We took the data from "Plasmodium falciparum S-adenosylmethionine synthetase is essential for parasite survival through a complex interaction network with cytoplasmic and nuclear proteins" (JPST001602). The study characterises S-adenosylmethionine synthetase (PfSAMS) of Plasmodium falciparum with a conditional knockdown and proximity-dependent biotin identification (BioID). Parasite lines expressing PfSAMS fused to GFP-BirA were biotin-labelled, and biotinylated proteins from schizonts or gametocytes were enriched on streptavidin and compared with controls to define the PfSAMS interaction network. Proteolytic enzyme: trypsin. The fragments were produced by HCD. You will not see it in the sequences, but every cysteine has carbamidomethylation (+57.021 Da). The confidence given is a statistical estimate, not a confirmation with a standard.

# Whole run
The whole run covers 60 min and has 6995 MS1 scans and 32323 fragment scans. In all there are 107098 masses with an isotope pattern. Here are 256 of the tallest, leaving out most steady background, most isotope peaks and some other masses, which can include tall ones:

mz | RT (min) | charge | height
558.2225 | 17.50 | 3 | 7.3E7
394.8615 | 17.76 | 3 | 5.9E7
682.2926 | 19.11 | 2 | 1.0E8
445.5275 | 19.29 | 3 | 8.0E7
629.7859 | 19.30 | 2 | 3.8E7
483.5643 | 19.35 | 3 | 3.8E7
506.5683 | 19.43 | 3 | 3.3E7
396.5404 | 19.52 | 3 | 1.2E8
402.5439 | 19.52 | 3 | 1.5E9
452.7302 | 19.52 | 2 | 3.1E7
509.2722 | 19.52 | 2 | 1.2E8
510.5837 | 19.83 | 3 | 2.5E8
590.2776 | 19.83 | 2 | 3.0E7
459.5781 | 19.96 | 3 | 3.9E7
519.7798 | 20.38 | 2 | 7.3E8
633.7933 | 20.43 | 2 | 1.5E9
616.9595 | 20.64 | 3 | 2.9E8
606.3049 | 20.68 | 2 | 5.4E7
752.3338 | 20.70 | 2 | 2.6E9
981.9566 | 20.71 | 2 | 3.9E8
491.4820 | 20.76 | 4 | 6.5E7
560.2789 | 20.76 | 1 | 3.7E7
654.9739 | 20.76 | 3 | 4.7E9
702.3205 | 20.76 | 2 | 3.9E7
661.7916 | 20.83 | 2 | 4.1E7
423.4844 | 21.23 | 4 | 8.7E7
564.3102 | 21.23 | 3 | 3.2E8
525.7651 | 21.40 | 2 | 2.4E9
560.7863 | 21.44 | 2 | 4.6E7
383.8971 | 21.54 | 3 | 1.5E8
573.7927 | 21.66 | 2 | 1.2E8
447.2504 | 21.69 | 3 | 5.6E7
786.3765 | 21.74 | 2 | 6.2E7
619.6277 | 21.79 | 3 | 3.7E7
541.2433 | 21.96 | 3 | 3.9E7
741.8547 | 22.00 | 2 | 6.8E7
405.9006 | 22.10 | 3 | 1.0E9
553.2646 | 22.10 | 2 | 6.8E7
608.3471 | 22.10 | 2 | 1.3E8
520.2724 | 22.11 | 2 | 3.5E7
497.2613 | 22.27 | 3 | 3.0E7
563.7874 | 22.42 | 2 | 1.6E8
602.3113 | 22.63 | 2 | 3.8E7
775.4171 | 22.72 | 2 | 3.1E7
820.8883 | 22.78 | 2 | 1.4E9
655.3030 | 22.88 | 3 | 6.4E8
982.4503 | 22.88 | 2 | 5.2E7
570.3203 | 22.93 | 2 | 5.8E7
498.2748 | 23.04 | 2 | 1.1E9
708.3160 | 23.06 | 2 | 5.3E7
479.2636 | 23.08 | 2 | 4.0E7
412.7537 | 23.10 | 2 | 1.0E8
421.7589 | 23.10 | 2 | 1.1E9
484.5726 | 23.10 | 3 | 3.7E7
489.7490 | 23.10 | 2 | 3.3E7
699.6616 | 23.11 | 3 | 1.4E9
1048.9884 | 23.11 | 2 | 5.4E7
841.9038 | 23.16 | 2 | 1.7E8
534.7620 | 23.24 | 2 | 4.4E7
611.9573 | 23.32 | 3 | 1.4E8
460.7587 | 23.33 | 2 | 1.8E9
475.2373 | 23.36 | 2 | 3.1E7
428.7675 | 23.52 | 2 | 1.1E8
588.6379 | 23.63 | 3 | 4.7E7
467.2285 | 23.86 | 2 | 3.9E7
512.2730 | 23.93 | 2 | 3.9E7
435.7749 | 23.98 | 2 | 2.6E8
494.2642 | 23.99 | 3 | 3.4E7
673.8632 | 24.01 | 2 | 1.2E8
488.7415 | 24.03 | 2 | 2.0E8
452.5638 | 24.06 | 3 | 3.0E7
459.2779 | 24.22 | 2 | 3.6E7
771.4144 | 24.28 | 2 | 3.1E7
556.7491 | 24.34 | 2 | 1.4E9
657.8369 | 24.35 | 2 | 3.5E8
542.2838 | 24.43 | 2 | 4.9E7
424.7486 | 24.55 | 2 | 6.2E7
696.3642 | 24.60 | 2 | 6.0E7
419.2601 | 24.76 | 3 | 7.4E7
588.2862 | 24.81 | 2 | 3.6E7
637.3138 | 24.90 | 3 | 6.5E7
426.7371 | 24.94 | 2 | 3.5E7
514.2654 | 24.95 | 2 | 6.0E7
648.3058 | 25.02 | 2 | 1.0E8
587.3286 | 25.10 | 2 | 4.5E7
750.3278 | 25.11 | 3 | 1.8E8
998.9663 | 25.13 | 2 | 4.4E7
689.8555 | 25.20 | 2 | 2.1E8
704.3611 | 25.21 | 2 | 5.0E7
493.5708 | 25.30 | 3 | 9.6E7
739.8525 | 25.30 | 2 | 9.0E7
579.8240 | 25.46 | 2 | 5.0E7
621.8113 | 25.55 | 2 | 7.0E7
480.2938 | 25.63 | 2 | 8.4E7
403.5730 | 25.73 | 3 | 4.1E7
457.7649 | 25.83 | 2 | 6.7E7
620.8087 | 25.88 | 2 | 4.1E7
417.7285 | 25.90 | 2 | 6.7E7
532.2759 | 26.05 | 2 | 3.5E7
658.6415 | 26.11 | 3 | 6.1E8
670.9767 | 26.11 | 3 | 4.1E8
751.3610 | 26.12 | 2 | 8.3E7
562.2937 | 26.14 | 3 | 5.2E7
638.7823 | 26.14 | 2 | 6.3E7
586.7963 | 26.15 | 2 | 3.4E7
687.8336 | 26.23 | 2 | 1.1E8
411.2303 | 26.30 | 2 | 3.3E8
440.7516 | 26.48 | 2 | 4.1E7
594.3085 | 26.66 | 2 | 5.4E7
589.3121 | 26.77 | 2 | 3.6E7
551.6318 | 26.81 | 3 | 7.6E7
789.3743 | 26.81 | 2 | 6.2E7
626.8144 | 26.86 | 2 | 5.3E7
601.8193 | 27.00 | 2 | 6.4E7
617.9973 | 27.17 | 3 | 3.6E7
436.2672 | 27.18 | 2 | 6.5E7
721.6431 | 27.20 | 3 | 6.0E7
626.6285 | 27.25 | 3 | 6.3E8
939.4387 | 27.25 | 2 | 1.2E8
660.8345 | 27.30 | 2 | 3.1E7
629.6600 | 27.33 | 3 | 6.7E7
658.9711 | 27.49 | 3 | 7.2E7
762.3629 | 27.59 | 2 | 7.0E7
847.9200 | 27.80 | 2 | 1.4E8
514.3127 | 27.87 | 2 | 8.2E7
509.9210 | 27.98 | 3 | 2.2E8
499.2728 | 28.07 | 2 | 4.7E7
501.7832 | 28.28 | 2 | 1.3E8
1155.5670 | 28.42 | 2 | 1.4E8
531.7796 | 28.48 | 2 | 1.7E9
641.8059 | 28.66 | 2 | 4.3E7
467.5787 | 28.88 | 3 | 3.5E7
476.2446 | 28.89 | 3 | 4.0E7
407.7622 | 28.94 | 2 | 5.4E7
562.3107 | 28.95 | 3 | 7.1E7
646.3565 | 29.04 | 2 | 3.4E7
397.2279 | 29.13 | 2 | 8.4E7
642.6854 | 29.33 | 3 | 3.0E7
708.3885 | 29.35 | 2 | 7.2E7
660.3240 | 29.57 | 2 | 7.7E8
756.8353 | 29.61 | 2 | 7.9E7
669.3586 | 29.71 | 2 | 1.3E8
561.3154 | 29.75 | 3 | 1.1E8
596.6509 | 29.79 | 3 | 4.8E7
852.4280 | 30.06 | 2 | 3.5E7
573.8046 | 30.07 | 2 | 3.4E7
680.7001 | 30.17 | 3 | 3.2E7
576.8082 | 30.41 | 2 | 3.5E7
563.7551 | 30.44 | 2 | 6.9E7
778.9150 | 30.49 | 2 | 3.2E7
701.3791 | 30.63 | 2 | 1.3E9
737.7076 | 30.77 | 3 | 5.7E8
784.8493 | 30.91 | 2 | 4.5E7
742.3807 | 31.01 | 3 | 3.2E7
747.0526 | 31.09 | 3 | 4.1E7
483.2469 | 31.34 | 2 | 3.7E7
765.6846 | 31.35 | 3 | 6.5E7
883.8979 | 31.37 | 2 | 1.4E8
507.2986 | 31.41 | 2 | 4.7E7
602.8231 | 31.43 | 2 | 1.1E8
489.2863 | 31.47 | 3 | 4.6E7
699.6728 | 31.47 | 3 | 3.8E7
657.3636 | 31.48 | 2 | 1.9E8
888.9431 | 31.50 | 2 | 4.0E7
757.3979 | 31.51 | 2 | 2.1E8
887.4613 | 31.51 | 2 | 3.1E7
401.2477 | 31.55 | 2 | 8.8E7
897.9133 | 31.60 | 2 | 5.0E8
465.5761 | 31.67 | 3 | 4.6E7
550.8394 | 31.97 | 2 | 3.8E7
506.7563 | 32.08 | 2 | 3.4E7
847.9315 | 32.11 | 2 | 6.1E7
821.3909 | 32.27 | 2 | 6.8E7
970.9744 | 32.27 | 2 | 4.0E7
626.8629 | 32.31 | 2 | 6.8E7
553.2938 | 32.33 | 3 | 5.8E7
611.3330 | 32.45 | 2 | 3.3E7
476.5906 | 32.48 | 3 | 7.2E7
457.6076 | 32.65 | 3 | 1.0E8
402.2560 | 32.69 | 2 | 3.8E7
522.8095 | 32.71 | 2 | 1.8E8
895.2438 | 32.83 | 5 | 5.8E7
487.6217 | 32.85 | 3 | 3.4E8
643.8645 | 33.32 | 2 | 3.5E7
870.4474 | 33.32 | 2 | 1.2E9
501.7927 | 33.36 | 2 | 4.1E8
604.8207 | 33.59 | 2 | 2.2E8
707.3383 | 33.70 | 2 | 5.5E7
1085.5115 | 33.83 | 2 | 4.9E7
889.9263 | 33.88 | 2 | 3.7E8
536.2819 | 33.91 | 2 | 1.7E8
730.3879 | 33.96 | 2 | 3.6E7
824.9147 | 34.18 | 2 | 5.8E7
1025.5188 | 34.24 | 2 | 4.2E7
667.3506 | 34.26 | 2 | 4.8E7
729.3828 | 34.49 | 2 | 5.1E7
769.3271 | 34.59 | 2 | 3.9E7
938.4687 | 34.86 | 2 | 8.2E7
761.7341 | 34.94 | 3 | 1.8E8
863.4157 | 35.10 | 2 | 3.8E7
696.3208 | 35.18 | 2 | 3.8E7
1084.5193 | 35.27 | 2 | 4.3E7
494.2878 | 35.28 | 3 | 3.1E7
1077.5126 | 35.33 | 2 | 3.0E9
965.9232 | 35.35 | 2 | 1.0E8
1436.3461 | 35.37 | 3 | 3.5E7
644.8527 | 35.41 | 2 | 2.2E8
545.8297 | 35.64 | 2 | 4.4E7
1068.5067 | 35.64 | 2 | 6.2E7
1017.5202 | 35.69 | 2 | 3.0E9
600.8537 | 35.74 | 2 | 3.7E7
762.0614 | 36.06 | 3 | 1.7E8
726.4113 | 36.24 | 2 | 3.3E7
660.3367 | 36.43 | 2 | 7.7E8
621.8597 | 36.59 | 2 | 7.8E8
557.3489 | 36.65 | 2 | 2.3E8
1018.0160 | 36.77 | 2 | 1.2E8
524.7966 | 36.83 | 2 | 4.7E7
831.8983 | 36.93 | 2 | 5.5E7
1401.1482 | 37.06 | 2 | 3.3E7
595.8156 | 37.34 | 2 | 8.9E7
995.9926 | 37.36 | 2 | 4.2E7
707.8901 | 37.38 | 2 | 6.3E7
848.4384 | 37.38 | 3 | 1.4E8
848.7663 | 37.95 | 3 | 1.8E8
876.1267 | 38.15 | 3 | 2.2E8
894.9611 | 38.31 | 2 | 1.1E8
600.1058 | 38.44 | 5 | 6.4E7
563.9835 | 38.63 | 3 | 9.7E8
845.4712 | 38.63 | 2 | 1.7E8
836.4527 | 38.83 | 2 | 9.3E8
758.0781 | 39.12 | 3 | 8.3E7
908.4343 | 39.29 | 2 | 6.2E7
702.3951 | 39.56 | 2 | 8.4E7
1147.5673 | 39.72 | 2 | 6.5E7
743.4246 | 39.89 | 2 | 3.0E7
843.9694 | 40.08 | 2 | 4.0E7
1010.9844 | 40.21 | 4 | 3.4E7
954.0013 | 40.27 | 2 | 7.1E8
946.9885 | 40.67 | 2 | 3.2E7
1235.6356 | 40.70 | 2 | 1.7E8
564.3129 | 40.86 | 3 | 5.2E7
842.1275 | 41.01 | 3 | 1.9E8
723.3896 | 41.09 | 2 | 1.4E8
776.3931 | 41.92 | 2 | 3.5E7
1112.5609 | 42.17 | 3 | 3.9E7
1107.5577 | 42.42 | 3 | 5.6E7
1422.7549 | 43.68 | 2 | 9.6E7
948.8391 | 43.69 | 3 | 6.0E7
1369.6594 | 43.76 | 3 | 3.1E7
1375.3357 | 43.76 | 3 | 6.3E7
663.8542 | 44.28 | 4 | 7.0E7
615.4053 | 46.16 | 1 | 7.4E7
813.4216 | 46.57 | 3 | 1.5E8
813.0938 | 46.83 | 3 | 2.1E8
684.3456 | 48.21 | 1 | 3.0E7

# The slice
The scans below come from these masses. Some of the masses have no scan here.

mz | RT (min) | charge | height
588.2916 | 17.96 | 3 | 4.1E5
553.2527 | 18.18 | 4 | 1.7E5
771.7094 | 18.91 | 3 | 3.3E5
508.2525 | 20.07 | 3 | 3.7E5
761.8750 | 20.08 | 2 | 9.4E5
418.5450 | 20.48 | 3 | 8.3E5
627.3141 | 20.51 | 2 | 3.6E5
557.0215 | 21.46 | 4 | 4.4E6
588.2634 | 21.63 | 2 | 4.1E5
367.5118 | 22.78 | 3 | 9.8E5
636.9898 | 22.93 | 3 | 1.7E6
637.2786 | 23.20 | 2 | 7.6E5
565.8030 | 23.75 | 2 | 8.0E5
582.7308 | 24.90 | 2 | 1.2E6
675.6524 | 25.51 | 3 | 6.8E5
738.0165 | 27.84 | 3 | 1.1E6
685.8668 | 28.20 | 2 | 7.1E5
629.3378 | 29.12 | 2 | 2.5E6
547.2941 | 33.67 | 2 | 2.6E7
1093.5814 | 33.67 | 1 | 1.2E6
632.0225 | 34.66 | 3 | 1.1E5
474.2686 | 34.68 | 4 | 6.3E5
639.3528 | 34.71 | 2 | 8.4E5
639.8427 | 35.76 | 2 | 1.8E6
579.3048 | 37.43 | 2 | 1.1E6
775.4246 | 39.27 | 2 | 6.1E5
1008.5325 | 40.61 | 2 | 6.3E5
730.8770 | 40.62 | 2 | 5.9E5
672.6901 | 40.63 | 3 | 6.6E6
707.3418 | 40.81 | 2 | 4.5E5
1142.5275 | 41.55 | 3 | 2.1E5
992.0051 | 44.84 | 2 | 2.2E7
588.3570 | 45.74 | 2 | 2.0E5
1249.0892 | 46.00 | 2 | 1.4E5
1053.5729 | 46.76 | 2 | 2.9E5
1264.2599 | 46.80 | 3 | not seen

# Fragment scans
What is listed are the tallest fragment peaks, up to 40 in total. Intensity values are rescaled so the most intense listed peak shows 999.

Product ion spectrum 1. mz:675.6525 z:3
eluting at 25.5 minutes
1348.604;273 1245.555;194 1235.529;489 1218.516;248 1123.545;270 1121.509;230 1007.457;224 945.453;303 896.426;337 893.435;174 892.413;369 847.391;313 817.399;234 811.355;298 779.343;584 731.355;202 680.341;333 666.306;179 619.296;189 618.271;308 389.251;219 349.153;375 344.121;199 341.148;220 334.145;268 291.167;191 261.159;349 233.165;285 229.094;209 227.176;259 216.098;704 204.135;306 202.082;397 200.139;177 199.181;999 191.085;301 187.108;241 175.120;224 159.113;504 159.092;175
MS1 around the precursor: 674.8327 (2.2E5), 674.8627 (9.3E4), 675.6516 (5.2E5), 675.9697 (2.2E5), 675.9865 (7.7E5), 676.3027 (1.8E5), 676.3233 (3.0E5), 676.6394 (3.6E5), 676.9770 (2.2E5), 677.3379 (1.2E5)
Call: TNSNFLINNDICDDNKK
Reliability: very strong
Peak labels:
- 389.251: y3
- 619.296: y5
- 779.343: y6
- 892.413: y7
- 1007.457: y8
- 1121.509: y9
- 1235.529: y10
- 618.271: y10^2+
- 1348.604: y11
- 731.355: y12^2+
- 216.098: b2
- 1218.516: y10-17
- 666.306: y11-17^2+
- 896.426: y15-18^2+
- 344.121: NND internal
- 349.153: SNF internal

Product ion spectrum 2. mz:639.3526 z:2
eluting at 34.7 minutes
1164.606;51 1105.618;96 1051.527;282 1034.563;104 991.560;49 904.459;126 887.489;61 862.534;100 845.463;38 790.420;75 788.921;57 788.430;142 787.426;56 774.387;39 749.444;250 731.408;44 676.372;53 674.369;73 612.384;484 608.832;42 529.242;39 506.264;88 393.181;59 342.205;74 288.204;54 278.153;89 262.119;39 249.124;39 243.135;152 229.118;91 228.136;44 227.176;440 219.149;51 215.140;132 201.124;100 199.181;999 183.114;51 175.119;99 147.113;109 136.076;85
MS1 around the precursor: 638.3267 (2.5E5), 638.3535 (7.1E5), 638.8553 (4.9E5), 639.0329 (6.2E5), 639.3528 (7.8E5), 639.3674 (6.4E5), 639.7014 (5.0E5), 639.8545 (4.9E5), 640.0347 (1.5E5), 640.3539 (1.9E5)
Call: IIFNNGLIDMK
Reliability: very strong
Peak labels:
- 147.113: y1
- 278.153: y2
- 393.181: y3
- 506.264: y4
- 676.372: y6
- 790.420: y7
- 904.459: y8
- 1051.527: y9
- 1164.606: y10
- 227.176: b2
- 199.181: a2
- 201.124: ID-28 internal
- 229.118: ID internal
- 262.119: FN internal
- 342.205: LID internal
Probably co-isolated: ILLDLNQNEIHPNILR, 3+, precursor 639.03. Ions: y1 175.119, y2 288.204, y5 612.384, y6 749.444, y7 862.534, y9 1105.618

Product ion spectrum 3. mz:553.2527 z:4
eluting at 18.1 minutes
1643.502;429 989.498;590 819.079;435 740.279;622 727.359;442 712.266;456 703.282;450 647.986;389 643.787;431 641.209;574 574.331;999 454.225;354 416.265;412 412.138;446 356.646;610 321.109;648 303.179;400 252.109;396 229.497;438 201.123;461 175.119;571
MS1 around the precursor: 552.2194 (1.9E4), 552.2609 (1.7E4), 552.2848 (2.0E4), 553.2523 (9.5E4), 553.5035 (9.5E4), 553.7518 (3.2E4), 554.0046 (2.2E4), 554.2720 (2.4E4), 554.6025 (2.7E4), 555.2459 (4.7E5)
Call: CNHNDVMVNHSNVDGTIQR
Reliability: strong
Peak labels:
- 175.119: y1
- 303.179: y2
- 416.265: y3
- 574.331: y5
- 989.498: y9
- 412.138: b3
- 641.209: b5
- 321.109: b5^2+
- 740.279: b6
- 252.109: NH internal

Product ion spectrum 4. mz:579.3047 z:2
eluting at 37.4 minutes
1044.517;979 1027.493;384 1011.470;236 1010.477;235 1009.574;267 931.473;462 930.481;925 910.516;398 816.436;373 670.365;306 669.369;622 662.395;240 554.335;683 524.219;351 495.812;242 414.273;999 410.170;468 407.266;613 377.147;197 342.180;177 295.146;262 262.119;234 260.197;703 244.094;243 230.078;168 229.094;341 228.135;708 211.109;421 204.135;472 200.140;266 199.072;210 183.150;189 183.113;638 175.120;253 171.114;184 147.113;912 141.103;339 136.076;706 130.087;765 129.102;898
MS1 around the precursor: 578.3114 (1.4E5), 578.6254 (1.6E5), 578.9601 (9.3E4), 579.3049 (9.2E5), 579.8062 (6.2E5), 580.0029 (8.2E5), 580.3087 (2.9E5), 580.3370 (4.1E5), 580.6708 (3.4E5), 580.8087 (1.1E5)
Call: INNFDFFLK
Reliability: very strong
Peak labels:
- 147.113: y1
- 260.197: y2
- 407.266: y3
- 554.335: y4
- 669.369: y5
- 816.436: y6
- 930.481: y7
- 1044.517: y8
- 228.135: b2
- 342.180: b3
- 129.102: y1-18
- 130.087: y1-17
- 1027.493: y8-17
- 211.109: b2-17
- 200.140: a2
- 229.094: NN internal
- 262.119: NF internal
- 295.146: FF internal
- 377.147: NFD internal
- 410.170: FDF internal
- 524.219: NFDF internal

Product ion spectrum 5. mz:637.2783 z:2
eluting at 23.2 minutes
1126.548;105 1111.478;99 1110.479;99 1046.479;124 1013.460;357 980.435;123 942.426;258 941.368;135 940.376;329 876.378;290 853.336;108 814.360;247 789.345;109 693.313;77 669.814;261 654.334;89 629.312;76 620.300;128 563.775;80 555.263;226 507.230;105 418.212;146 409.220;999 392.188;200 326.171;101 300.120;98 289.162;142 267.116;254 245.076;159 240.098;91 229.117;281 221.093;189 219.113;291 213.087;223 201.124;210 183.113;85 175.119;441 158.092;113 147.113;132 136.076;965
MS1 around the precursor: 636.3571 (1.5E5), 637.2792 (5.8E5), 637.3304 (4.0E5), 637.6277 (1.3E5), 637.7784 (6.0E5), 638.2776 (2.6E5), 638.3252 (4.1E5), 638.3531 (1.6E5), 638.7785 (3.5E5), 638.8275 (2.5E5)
Call: YGLSCM[+15.9949]QGWR
Reliability: very strong
Peak labels:
- 175.119: y1
- 418.212: y3
- 693.313: y5
- 853.336: y6
- 940.376: y7
- 1110.479: y9
- 221.093: b2
- 158.092: y1-17
- 629.312: y5-64
- 789.345: y6-64
- 876.378: y7-64
- 1046.479: y9-64
- 136.076: imm Y
- 1111.478: y9 isotope

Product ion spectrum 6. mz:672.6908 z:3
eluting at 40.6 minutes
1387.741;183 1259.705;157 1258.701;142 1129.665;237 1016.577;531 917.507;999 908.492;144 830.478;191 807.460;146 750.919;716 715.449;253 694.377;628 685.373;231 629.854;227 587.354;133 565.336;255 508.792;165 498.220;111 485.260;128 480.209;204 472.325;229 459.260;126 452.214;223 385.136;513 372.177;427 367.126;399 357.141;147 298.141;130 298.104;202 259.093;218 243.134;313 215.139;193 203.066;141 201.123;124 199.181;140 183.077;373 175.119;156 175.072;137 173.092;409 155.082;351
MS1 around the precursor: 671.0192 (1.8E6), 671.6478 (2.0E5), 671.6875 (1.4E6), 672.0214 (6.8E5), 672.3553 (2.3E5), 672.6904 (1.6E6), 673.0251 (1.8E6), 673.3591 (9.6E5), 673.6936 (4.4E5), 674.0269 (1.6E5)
Call: EADSLIEELVSDKDAIIR
Reliability: very strong
Peak labels:
- 175.119: y1
- 472.325: y4
- 587.354: y5
- 715.449: y6
- 830.478: y7
- 917.507: y8
- 459.260: y8^2+
- 1016.577: y9
- 508.792: y9^2+
- 1129.665: y10
- 565.336: y10^2+
- 1258.701: y11
- 629.854: y11^2+
- 1387.741: y12
- 694.377: y12^2+
- 750.919: y13^2+
- 807.460: y14^2+
- 908.492: y16^2+
- 685.373: y12-18^2+
- 183.077: b2-18
- 298.104: b3-18
- 385.136: b4-18
- 498.220: b5-18
- 173.092: a2
- 175.072: DS-28 internal
- 201.123: SL internal
- 203.066: DS internal
- 215.139: IE-28 internal
- 243.134: IE internal
- 259.093: EE internal
- 372.177: IEE internal
- 485.260: LIEE internal
- 1259.705: y11 isotope

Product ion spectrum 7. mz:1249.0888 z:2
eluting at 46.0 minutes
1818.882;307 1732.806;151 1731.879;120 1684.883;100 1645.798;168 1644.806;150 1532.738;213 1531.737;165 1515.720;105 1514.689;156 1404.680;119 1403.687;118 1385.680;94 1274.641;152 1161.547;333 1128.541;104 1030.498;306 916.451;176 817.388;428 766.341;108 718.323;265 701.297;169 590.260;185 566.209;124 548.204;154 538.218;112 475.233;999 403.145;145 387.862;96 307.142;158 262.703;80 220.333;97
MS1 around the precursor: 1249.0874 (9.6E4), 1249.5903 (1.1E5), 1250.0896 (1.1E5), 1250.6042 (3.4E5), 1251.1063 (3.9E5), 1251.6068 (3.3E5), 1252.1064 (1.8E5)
Call: SAEDYLSSIQEIMNVVQDPACK
Reliability: very strong
Peak labels:
- 307.142: y2
- 475.233: y4
- 590.260: y5
- 718.323: y6
- 817.388: y7
- 916.451: y8
- 1030.498: y9
- 1161.547: y10
- 1274.641: y11
- 1403.687: y12
- 1531.737: y13
- 1644.806: y14
- 1818.882: y16
- 403.145: b4
- 566.209: b5
- 766.341: b7
- 701.297: y6-17
- 1385.680: y12-18
- 1514.689: y13-17
- 548.204: b5-18
- 538.218: a5
- 1404.680: y12 isotope
- 1532.738: y13 isotope
- 1645.798: y14 isotope

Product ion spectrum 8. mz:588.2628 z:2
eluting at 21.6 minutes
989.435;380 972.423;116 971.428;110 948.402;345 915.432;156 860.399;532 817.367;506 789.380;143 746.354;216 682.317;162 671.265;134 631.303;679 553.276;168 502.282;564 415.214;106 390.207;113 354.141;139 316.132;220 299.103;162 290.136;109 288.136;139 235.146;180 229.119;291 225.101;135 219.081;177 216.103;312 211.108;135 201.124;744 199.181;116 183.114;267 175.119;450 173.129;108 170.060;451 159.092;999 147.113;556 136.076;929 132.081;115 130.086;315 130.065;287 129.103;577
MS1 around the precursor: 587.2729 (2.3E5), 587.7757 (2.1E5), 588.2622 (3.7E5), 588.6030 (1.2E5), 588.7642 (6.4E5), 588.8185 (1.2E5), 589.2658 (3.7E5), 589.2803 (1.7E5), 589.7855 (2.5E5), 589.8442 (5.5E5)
Call: WENDEPVMR
Reliability: very strong
Peak labels:
- 175.119: y1
- 502.282: y4
- 746.354: y6
- 860.399: y7
- 989.435: y8
- 316.132: b2
- 971.428: y8-18
- 972.423: y8-17
- 288.136: a2
- 159.092: imm W

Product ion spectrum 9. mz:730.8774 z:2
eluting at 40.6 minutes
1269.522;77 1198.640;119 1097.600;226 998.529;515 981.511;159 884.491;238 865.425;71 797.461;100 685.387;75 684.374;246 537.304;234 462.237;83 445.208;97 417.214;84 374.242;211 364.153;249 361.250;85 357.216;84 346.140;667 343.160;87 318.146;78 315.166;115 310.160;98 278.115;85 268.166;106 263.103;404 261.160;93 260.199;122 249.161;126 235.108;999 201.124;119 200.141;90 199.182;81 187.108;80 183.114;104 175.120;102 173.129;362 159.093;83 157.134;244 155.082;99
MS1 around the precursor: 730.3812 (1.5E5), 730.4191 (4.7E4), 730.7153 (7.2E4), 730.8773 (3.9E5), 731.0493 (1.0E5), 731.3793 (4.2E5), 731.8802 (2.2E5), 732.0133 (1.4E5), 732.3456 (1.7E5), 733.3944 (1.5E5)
Call: DFTVNSLFYNLK
Reliability: very strong
Peak labels:
- 260.199: y2
- 374.242: y3
- 537.304: y4
- 684.374: y5
- 797.461: y6
- 884.491: y7
- 998.529: y8
- 1097.600: y9
- 1198.640: y10
- 263.103: b2
- 364.153: b3
- 357.216: y3-17
- 981.511: y8-17
- 346.140: b3-18
- 445.208: b4-18
- 235.108: a2
- 173.129: TV-28 internal
- 183.114: TV-18 internal
- 201.124: TV internal
- 261.160: LF internal
- 278.115: YN internal
- 315.166: TVN internal
- 462.237: FTVN internal

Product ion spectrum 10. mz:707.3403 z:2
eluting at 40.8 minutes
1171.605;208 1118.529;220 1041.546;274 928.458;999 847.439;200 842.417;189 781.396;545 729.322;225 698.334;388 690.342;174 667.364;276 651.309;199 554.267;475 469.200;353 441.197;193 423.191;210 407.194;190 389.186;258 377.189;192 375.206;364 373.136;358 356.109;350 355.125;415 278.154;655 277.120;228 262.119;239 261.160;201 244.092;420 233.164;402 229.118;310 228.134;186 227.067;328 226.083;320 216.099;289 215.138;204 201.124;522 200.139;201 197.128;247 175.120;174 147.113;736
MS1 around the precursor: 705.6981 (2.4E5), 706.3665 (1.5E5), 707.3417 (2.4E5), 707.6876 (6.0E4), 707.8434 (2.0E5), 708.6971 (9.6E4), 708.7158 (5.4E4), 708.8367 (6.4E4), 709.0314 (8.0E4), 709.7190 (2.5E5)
Call: QDEIFNIFEMK
Reliability: very strong
Peak labels:
- 147.113: y1
- 278.154: y2
- 407.194: y3
- 554.267: y4
- 781.396: y6
- 928.458: y7
- 1041.546: y8
- 244.092: b2
- 373.136: b3
- 389.186: y3-18
- 226.083: b2-18
- 227.067: b2-17
- 355.125: b3-18
- 356.109: b3-17
- 469.200: b4-17
- 729.322: b6-18
- 842.417: b7-18
- 1118.529: b9-18
- 216.099: a2
- 698.334: p-18^2+
- 200.139: NI-28 internal
- 228.134: NI internal
- 233.164: IF-28 internal
- 261.160: IF internal
- 262.119: FN internal
- 277.120: FE internal
- 375.206: IFN internal

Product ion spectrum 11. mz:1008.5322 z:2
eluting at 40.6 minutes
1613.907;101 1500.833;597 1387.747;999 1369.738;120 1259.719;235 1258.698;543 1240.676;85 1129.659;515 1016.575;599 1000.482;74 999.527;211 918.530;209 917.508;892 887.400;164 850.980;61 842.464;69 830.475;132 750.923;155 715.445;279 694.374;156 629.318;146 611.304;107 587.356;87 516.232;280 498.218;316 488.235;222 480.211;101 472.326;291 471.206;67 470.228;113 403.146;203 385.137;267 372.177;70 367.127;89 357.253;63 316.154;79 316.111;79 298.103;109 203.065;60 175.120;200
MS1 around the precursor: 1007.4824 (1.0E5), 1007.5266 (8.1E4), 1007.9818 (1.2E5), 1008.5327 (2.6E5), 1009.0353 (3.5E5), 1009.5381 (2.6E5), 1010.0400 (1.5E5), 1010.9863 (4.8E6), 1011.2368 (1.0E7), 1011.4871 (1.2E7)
Same neutral mass as scan 6, at another charge and at about the same time. Recurring here: scan 6's y7, y8, y9, y10, y11, y12, y12^2+ and y13^2+.
Call: EADSLIEELVSDKDAIIR
Reliability: very strong
Peak labels:
- 175.120: y1
- 472.326: y4
- 587.356: y5
- 715.445: y6
- 830.475: y7
- 917.508: y8
- 1016.575: y9
- 1129.659: y10
- 1258.698: y11
- 1387.747: y12
- 694.374: y12^2+
- 1500.833: y13
- 750.923: y13^2+
- 1613.907: y14
- 850.980: y15^2+
- 316.111: b3
- 403.146: b4
- 516.232: b5
- 629.318: b6
- 887.400: b8
- 1000.482: b9
- 1240.676: y11-18
- 1369.738: y12-18
- 842.464: y15-17^2+
- 298.103: b3-18
- 385.137: b4-18
- 498.218: b5-18
- 611.304: b6-18
- 488.235: a5
- 999.527: p-18^2+
- 203.065: DS internal
- 316.154: DSL internal
- 372.177: IEE internal

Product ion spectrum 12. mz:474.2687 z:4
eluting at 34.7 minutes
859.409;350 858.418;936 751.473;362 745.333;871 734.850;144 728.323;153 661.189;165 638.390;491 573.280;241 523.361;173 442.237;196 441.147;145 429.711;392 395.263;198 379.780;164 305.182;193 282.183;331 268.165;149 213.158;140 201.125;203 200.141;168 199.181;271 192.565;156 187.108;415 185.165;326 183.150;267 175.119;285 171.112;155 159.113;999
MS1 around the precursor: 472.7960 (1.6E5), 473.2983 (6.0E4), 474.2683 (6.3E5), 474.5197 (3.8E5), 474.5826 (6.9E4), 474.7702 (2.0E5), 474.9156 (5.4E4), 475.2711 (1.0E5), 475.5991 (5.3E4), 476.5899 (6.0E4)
Call: IDKPIAIVSVLGDMHTGK
Reliability: strong
Peak labels:
- 305.182: y3
- 442.237: y4
- 573.280: y5
- 745.333: y7
- 858.418: y8
- 429.711: y8^2+
- 638.390: b6
- 751.473: b7
- 187.108: y2-17
- 201.125: a2
- 171.112: LG internal
- 185.165: IV-28 internal
- 213.158: IV internal
- 282.183: PIA internal
- 395.263: PIAI internal

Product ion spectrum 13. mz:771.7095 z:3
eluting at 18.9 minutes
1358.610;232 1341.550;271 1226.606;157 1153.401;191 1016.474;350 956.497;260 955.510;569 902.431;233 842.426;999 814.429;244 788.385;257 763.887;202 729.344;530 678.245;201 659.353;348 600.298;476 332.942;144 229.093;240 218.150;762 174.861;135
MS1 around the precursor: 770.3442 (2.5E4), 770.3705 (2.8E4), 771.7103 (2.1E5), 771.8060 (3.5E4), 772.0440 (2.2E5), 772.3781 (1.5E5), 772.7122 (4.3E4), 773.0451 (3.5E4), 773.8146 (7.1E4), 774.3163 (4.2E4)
Call: KEENVEIINNNNNENNNVAK
Reliability: strong
Peak labels:
- 218.150: y2
- 659.353: y6
- 788.385: y7
- 902.431: y8
- 1016.474: y9
- 1358.610: y12
- 600.298: b5
- 729.344: b6
- 842.426: b7
- 955.510: b8
- 814.429: a7
- 229.093: NN internal

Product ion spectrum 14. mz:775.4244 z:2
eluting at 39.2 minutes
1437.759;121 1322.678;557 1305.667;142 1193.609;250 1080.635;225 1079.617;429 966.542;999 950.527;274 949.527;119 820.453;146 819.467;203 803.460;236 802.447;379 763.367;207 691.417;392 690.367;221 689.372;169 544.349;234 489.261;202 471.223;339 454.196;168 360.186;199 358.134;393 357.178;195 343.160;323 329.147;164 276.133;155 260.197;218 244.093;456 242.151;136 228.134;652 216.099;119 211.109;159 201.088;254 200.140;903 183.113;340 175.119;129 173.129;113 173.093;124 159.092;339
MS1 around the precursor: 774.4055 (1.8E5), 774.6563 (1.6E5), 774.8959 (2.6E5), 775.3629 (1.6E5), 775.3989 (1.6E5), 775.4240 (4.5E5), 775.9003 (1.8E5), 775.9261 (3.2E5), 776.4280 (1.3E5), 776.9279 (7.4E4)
Call: INDQIFQFGNIIK
Reliability: very strong
Peak labels:
- 260.197: y2
- 544.349: y5
- 691.417: y6
- 819.467: y7
- 966.542: y8
- 1079.617: y9
- 228.134: b2
- 343.160: b3
- 471.223: b4
- 802.447: y7-17
- 949.527: y8-17
- 1305.667: y11-17
- 211.109: b2-17
- 454.196: b4-17
- 200.140: a2
- 216.099: DQ-28 internal
- 242.151: QI internal
- 244.093: DQ internal
- 276.133: FQ internal
- 357.178: DQI internal
- 358.134: NDQ internal

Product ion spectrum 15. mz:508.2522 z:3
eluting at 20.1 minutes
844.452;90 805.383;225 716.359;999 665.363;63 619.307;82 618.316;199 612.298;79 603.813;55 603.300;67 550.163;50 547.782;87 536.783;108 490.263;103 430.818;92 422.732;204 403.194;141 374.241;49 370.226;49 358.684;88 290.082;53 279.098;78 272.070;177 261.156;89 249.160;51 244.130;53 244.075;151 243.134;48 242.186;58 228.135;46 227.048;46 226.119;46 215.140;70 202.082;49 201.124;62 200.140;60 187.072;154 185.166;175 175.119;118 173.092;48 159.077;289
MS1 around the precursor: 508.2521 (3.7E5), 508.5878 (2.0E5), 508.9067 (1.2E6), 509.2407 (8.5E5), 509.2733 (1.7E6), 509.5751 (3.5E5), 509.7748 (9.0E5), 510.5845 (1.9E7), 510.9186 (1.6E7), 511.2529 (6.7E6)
Call: DALEADDKYQINK
Reliability: very strong
Peak labels:
- 261.156: y2
- 374.241: y3
- 665.363: y5
- 547.782: y9^2+
- 612.298: y10^2+
- 187.072: b2
- 244.130: y2-17
- 603.300: y10-18^2+
- 159.077: a2
Probably co-isolated: ECYDIKPESVER, 3+, precursor 508.91. Ions: y1 175.119, b2 290.082, y4 490.263, y5 619.307, y6 716.359, y7 844.452

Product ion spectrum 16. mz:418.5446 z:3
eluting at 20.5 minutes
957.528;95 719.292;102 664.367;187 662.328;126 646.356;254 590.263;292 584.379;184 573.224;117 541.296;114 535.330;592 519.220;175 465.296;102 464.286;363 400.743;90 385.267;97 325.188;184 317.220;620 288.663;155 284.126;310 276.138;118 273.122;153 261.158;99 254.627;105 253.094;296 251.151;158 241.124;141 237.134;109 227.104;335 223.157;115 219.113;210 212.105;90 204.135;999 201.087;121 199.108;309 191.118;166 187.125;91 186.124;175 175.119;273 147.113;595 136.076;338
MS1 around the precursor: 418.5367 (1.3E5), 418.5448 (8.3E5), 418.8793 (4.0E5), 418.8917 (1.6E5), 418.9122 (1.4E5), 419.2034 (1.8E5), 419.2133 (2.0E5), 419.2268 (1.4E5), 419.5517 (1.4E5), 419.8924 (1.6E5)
Call: M[+15.9949]KENAEAFLGK
Reliability: very strong
Peak labels:
- 147.113: y1
- 204.135: y2
- 317.220: y3
- 464.286: y4
- 535.330: y5
- 664.367: y6
- 276.138: b2
- 519.220: b4
- 590.263: b5
- 186.124: y2-18
- 646.356: y6-18
- 191.118: AF-28 internal
- 201.087: AE internal
- 219.113: AF internal

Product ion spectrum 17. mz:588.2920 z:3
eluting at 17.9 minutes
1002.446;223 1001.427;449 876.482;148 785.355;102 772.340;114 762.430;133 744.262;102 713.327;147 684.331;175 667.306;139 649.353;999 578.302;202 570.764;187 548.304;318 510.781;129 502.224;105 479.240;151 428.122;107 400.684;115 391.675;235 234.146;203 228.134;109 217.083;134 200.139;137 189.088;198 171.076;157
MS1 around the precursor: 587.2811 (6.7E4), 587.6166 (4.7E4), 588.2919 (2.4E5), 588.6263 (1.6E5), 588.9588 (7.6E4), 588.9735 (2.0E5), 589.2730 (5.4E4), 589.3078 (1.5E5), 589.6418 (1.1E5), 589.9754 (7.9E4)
Call: TDERPNSSNITSNISK
Reliability: very strong
Peak labels:
- 234.146: y2
- 548.304: y5
- 649.353: y6
- 762.430: y7
- 876.482: y8
- 217.083: b2
- 502.224: b4
- 713.327: b6
- 400.684: b7^2+
- 1001.427: b9
- 391.675: b7-18^2+
- 189.088: a2
- 200.139: NI-28 internal
- 228.134: NI internal

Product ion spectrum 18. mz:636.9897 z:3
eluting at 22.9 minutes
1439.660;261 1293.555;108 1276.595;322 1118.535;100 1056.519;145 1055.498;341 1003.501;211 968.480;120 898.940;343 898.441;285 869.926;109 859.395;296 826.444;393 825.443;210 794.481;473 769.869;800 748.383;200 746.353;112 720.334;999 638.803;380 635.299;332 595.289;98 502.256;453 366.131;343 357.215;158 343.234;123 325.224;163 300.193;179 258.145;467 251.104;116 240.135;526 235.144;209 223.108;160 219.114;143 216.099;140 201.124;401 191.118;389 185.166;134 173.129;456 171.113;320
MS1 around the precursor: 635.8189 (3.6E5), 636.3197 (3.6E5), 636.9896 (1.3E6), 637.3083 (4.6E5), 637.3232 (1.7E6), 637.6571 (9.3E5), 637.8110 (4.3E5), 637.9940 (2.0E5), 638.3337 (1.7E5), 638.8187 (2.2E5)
Call: IGSIVYSADTRPCENVK
Reliability: very strong
Peak labels:
- 746.353: y6
- 1003.501: y8
- 502.256: y8^2+
- 1118.535: y9
- 595.289: y10^2+
- 1276.595: y11
- 638.803: y11^2+
- 1439.660: y12
- 720.334: y12^2+
- 769.869: y13^2+
- 869.926: y15^2+
- 898.441: y16^2+
- 171.113: b2
- 258.145: b3
- 240.135: b3-18
- 173.129: SI-28 internal
- 201.124: SI internal
- 223.108: YS-28 internal
- 251.104: YS internal
- 300.193: SIV internal
- 357.215: GSIV internal
- 898.940: y16^2+ isotope

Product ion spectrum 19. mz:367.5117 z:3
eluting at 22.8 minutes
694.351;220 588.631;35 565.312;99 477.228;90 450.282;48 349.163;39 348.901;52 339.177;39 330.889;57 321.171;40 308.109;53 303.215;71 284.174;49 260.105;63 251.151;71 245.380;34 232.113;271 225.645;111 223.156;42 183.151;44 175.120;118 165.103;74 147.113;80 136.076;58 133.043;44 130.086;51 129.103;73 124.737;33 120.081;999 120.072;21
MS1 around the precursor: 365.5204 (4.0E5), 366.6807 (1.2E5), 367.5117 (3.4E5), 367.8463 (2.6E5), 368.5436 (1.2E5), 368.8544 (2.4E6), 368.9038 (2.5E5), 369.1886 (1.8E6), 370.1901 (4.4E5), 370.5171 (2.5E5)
Call: FCVEDFKR
Reliability: very strong
Peak labels:
- 175.120: y1
- 303.215: y2
- 450.282: y3
- 225.645: y3^2+
- 565.312: y4
- 694.351: y5
- 477.228: y7^2+
- 308.109: b2
- 232.113: CV-28 internal
- 260.105: CV internal
- 120.081: imm F
- 133.043: imm C(cam)

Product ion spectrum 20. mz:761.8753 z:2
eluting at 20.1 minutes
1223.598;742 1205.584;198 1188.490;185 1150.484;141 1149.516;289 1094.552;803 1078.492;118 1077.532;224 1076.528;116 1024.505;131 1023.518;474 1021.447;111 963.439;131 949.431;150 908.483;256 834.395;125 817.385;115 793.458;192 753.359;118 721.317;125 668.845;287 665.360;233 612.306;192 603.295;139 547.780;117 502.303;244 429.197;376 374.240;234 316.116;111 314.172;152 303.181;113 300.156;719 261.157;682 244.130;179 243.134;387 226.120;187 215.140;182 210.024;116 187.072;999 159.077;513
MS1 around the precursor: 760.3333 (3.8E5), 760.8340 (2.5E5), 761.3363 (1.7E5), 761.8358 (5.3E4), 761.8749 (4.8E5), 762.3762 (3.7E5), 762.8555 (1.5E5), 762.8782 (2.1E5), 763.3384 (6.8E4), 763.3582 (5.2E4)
Same neutral mass as scan 15, at another charge and at about the same time. Recurring here: scan 15's b2, y2, y3, y5, y9^2+ and y10^2+.
Call: DALEADDKYQINK
Reliability: very strong
Peak labels:
- 261.157: y2
- 374.240: y3
- 502.303: y4
- 665.360: y5
- 793.458: y6
- 908.483: y7
- 1023.518: y8
- 1094.552: y9
- 547.780: y9^2+
- 1223.598: y10
- 612.306: y10^2+
- 668.845: y11^2+
- 187.072: b2
- 300.156: b3
- 429.197: b4
- 1021.447: b9
- 1149.516: b10
- 244.130: y2-17
- 1076.528: y9-18
- 1077.532: y9-17
- 1205.584: y10-18
- 603.295: y10-18^2+
- 159.077: a2
- 753.359: p-17^2+
- 215.140: LE-28 internal
- 243.134: LE internal
- 314.172: ALE internal
- 316.116: EAD internal

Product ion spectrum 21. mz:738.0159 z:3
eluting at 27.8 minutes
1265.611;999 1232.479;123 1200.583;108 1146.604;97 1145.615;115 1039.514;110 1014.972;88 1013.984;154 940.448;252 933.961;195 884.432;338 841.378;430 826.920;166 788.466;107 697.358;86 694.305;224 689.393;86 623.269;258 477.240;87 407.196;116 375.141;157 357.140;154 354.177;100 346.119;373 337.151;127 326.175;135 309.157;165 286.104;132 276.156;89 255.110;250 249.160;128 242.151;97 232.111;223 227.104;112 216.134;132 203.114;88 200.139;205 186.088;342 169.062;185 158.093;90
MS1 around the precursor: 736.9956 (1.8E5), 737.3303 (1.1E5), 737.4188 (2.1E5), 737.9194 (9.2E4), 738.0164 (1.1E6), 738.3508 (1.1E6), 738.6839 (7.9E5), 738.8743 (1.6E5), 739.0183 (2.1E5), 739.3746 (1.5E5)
Call: ANCVDSTAKPEVVFASEMEK
Reliability: very strong
Peak labels:
- 276.156: y2
- 407.196: y3
- 623.269: y5
- 694.305: y6
- 841.378: y7
- 940.448: y8
- 1039.514: y9
- 1265.611: y11
- 697.358: y12^2+
- 826.920: y15^2+
- 884.432: y16^2+
- 933.961: y17^2+
- 1013.984: y18^2+
- 186.088: b2
- 346.119: b3
- 169.062: b2-17
- 158.093: a2
- 200.139: AK internal
- 227.104: PE internal
- 326.175: PEV internal
Probably co-isolated: SKIDEIVLVGGSTR, 2+, precursor 737.42. Ions: b2 216.134, y5 477.240, y7 689.393, y8 788.466, y11 1145.615

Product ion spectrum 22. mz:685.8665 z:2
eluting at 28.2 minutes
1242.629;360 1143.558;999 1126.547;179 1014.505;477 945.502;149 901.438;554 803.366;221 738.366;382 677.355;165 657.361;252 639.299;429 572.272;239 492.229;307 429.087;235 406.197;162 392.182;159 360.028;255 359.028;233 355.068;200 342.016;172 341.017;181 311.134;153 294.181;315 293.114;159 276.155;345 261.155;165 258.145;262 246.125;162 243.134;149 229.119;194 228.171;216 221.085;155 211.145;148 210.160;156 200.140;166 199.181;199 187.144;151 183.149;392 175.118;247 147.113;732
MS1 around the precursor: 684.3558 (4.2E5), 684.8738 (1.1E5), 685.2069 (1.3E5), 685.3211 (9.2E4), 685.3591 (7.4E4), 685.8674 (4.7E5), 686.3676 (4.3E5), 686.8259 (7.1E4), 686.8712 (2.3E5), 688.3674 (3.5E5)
Call: KVELYVFSEEK
Reliability: very strong
Peak labels:
- 147.113: y1
- 276.155: y2
- 492.229: y4
- 639.299: y5
- 738.366: y6
- 901.438: y7
- 1014.505: y8
- 1143.558: y9
- 1242.629: y10
- 228.171: b2
- 258.145: y2-18
- 210.160: b2-18
- 211.145: b2-17
- 677.355: p-17^2+
- 229.119: VE internal
- 243.134: EL internal
- 406.197: ELY internal

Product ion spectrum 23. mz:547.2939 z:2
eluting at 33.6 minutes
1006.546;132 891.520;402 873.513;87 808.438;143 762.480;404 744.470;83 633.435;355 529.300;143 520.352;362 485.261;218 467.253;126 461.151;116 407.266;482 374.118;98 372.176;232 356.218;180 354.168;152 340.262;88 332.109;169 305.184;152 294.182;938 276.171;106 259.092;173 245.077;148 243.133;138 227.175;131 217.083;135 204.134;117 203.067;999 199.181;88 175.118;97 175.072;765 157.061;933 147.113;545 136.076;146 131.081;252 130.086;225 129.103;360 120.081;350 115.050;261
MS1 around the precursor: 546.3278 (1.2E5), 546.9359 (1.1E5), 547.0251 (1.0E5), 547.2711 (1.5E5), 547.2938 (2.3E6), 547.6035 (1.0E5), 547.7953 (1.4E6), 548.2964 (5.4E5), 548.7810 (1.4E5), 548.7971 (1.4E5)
Call: SDEELLIFK
Reliability: very strong
Peak labels:
- 147.113: y1
- 294.182: y2
- 407.266: y3
- 520.352: y4
- 633.435: y5
- 762.480: y6
- 891.520: y7
- 1006.546: y8
- 203.067: b2
- 332.109: b3
- 461.151: b4
- 129.103: y1-18
- 130.086: y1-17
- 276.171: y2-18
- 744.470: y6-18
- 873.513: y7-18
- 175.072: a2
- 199.181: LL-28 internal
- 217.083: DE-28 internal
- 227.175: LL internal
- 243.133: EL internal
- 245.077: DE internal
- 259.092: EE internal
- 340.262: LLI internal
- 354.168: EEL-18 internal
- 356.218: ELL internal
- 372.176: EEL internal
- 374.118: DEE internal
- 485.261: EELL internal
- 120.081: imm F

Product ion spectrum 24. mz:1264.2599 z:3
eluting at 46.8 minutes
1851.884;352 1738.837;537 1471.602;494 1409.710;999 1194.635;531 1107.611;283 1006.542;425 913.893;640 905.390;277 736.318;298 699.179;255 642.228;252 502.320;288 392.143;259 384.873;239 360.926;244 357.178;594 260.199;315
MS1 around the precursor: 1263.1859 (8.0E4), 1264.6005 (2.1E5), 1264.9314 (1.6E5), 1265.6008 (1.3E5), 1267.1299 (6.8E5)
Call: DIFEDSYNKDNEINELLDDVNTSTFEDIEIIK
Reliability: strong
Peak labels:
- 260.199: y2
- 502.320: y4
- 1006.542: y8
- 1107.611: y9
- 1194.635: y10
- 1409.710: y12
- 1738.837: y15
- 913.893: b15^2+
- 905.390: b15-17^2+
- 357.178: NEI internal
- 392.143: FED internal

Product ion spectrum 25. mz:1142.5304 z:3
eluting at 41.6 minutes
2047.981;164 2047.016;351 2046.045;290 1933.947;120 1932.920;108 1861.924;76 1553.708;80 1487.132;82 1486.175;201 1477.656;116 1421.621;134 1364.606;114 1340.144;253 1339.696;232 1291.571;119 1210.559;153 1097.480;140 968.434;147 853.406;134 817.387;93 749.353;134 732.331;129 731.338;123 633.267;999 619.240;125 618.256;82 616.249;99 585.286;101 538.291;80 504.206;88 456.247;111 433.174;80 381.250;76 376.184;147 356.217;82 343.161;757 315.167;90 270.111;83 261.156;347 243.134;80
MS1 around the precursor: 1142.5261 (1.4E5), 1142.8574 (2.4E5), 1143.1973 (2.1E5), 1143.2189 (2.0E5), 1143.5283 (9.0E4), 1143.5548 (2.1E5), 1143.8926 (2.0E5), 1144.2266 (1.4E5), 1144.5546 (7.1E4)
Call: NDLIELFDESYNYDKENILEDNSNYLDK
Reliability: strong
Peak labels:
- 538.291: y4
- 853.406: y7
- 968.434: y8
- 1097.480: y9
- 1210.559: y10
- 1364.606: y22^2+
- 343.161: b3
- 456.247: b4
- 585.286: b5
- 315.167: a3
- 356.217: LIE internal

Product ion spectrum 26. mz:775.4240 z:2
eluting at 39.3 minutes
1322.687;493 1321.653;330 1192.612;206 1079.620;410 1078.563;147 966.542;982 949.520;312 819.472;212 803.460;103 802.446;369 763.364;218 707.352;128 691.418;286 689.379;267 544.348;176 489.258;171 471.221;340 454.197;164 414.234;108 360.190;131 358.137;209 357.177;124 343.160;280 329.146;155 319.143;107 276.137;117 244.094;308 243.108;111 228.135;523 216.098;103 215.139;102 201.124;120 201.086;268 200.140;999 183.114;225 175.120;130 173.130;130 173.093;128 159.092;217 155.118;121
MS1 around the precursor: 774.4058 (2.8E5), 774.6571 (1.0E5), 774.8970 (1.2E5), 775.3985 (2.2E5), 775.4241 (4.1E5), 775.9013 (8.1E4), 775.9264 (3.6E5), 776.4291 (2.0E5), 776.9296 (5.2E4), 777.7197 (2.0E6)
The same precursor as scan 14 and at about the same time. Recurring here: scan 14's b2, b3, b4, y5, y6, y7, y8 and y9.
Call: INDQIFQFGNIIK
Reliability: very strong
Peak labels:
- 544.348: y5
- 691.418: y6
- 819.472: y7
- 966.542: y8
- 1079.620: y9
- 228.135: b2
- 343.160: b3
- 471.221: b4
- 802.446: y7-17
- 949.520: y8-17
- 454.197: b4-17
- 200.140: a2
- 216.098: DQ-28 internal
- 244.094: DQ internal
- 276.137: FQ internal
- 319.143: FGN internal
- 357.177: DQI internal
- 358.137: NDQ internal

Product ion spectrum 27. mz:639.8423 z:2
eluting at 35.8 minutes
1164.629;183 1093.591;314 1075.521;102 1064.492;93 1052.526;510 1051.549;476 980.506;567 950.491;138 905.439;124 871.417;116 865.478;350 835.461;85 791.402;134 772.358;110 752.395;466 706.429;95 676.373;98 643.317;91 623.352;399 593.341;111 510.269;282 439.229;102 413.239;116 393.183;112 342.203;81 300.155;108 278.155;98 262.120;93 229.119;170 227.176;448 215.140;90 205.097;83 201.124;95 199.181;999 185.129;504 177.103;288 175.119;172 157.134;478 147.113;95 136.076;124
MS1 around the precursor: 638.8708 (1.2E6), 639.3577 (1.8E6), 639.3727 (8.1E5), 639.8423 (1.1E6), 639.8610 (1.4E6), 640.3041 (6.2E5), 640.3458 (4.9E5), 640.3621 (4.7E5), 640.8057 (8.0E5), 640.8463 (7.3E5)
Compared with scan 2, this peptide measures about 0.98 Da heavier. The peaks in common include that scan's b2, y1, y2, y3 and y6. Moved by the same mass: that scan's y7 to 791.402, y8 to 905.439, y9 to 1052.526.
Call: IIFNN[+0.9840]GLIDMK
Reliability: very strong
Peak labels:
- 147.113: y1
- 278.155: y2
- 393.183: y3
- 676.373: y6
- 791.402: y7
- 905.439: y8
- 1052.526: y9
- 227.176: b2
- 643.317: b6-17
- 199.181: a2
- 342.203: LID internal

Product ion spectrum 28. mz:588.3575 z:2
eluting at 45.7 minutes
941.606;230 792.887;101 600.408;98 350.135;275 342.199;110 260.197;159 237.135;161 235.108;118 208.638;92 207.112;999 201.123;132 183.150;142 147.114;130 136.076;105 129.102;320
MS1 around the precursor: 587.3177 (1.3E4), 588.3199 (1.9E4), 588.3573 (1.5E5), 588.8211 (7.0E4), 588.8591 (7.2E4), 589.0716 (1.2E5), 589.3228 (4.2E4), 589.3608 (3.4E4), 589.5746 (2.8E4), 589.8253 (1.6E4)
Call: SFDLLINILK
Reliability: strong
Peak labels:
- 147.114: y1
- 260.197: y2
- 600.408: y5
- 941.606: y8
- 235.108: b2
- 350.135: b3
- 129.102: y1-18
- 207.112: a2

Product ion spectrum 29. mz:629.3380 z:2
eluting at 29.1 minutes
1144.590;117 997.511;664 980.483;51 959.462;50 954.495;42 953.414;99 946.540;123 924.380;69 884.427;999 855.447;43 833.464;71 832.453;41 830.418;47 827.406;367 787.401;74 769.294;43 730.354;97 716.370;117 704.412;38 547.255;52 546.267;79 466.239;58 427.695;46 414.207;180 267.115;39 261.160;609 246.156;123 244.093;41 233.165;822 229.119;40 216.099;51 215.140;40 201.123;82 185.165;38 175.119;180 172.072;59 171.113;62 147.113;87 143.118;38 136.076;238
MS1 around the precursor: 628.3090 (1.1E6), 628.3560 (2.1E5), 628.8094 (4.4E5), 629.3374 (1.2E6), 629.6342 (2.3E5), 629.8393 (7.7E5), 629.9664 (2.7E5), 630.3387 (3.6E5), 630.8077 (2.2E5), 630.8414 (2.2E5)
Call: IFIGPTYYQR
Reliability: very strong
Peak labels:
- 175.119: y1
- 466.239: y3
- 730.354: y5
- 827.406: y6
- 414.207: y6^2+
- 884.427: y7
- 997.511: y8
- 1144.590: y9
- 261.160: b2
- 980.483: y8-17
- 233.165: a2
- 143.118: IG-28 internal
- 171.113: IG internal
- 136.076: imm Y

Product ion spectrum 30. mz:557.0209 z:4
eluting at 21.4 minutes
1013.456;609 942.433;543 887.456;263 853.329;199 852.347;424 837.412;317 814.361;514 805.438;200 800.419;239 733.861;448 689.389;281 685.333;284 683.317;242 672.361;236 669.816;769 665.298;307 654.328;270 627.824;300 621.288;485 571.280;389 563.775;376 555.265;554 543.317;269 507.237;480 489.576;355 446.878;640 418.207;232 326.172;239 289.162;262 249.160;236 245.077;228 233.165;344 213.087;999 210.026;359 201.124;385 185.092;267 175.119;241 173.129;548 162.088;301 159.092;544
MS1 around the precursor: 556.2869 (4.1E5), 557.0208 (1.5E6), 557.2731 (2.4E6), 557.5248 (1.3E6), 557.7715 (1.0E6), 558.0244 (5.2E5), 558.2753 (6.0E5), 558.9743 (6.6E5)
Call: KVSIDEQSPDIAQCVHENR
Reliability: very strong
Peak labels:
- 175.119: y1
- 289.162: y2
- 418.207: y3
- 555.265: y4
- 654.328: y5
- 814.361: y6
- 942.433: y7
- 1013.456: y8
- 507.237: y8^2+
- 563.775: y9^2+
- 621.288: y10^2+
- 669.816: y11^2+
- 446.878: y11^3+
- 543.317: b5
- 672.361: b6
- 800.419: b7
- 887.456: b8
- 173.129: SI-28 internal
- 185.092: SP internal
- 201.124: SI internal
- 213.087: PD internal
- 245.077: DE internal
- 326.172: PDI internal

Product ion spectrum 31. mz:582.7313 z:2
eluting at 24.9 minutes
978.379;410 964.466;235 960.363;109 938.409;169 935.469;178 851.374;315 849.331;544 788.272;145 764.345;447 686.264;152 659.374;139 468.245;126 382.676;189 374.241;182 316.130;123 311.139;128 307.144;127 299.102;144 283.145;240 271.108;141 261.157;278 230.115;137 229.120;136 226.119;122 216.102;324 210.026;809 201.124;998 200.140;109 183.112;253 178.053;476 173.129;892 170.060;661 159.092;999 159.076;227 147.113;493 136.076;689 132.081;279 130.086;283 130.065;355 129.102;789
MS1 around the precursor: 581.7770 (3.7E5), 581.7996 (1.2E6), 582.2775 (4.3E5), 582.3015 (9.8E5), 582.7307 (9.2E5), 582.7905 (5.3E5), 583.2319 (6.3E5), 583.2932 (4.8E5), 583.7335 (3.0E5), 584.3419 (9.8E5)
Call: not identified

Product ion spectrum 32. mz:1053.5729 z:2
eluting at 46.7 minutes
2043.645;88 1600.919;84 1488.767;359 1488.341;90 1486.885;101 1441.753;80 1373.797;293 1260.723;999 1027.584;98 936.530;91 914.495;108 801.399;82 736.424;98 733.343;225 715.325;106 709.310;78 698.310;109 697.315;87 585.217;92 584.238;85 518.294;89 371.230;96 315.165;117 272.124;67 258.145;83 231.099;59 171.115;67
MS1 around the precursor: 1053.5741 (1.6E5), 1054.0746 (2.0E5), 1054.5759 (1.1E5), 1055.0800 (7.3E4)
Call: STTESNIIPQVSIFELLSK
Reliability: strong
Peak labels:
- 736.424: y6
- 936.530: y8
- 1260.723: y11
- 1373.797: y12
- 1486.885: y13
- 1600.919: y14
- 733.343: b7
- 272.124: b3-18
- 715.325: b7-18
- 231.099: TE internal
- 315.165: SNI internal

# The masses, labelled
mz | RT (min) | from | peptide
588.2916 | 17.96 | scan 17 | TDERPNSSNITSNISK
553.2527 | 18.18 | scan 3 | CNHNDVMVNHSNVDGTIQR
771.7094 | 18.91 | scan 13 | KEENVEIINNNNNENNNVAK
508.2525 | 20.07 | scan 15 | DALEADDKYQINK
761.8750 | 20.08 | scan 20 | DALEADDKYQINK
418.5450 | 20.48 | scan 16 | M[+15.9949]KENAEAFLGK
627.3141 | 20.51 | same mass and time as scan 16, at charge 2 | M[+15.9949]KENAEAFLGK
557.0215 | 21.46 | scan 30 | KVSIDEQSPDIAQCVHENR
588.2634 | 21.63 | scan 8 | WENDEPVMR
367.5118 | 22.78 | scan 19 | FCVEDFKR
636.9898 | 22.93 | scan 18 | IGSIVYSADTRPCENVK
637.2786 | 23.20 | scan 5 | YGLSCM[+15.9949]QGWR
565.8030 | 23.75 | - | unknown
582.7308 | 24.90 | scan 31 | unknown
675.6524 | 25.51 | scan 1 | TNSNFLINNDICDDNKK
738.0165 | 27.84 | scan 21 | ANCVDSTAKPEVVFASEMEK
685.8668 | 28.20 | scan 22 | KVELYVFSEEK
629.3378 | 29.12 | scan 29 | IFIGPTYYQR
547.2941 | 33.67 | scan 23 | SDEELLIFK
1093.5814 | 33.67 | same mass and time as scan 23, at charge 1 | SDEELLIFK
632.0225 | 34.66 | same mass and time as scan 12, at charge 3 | IDKPIAIVSVLGDMHTGK
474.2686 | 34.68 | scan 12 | IDKPIAIVSVLGDMHTGK
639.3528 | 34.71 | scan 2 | IIFNNGLIDMK
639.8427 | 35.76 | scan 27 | IIFNN[+0.9840]GLIDMK
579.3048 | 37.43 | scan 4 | INNFDFFLK
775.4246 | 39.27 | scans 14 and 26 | INDQIFQFGNIIK
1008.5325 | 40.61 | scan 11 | EADSLIEELVSDKDAIIR
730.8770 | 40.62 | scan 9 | DFTVNSLFYNLK
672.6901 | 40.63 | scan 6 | EADSLIEELVSDKDAIIR
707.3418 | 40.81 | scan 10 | QDEIFNIFEMK
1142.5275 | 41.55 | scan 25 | NDLIELFDESYNYDKENILEDNSNYLDK
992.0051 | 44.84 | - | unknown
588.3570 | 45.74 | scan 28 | SFDLLINILK
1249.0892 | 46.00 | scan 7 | SAEDYLSSIQEIMNVVQDPACK
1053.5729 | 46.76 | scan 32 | STTESNIIPQVSIFELLSK
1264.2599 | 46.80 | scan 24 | DIFEDSYNKDNEINELLDDVNTSTFEDIEIIK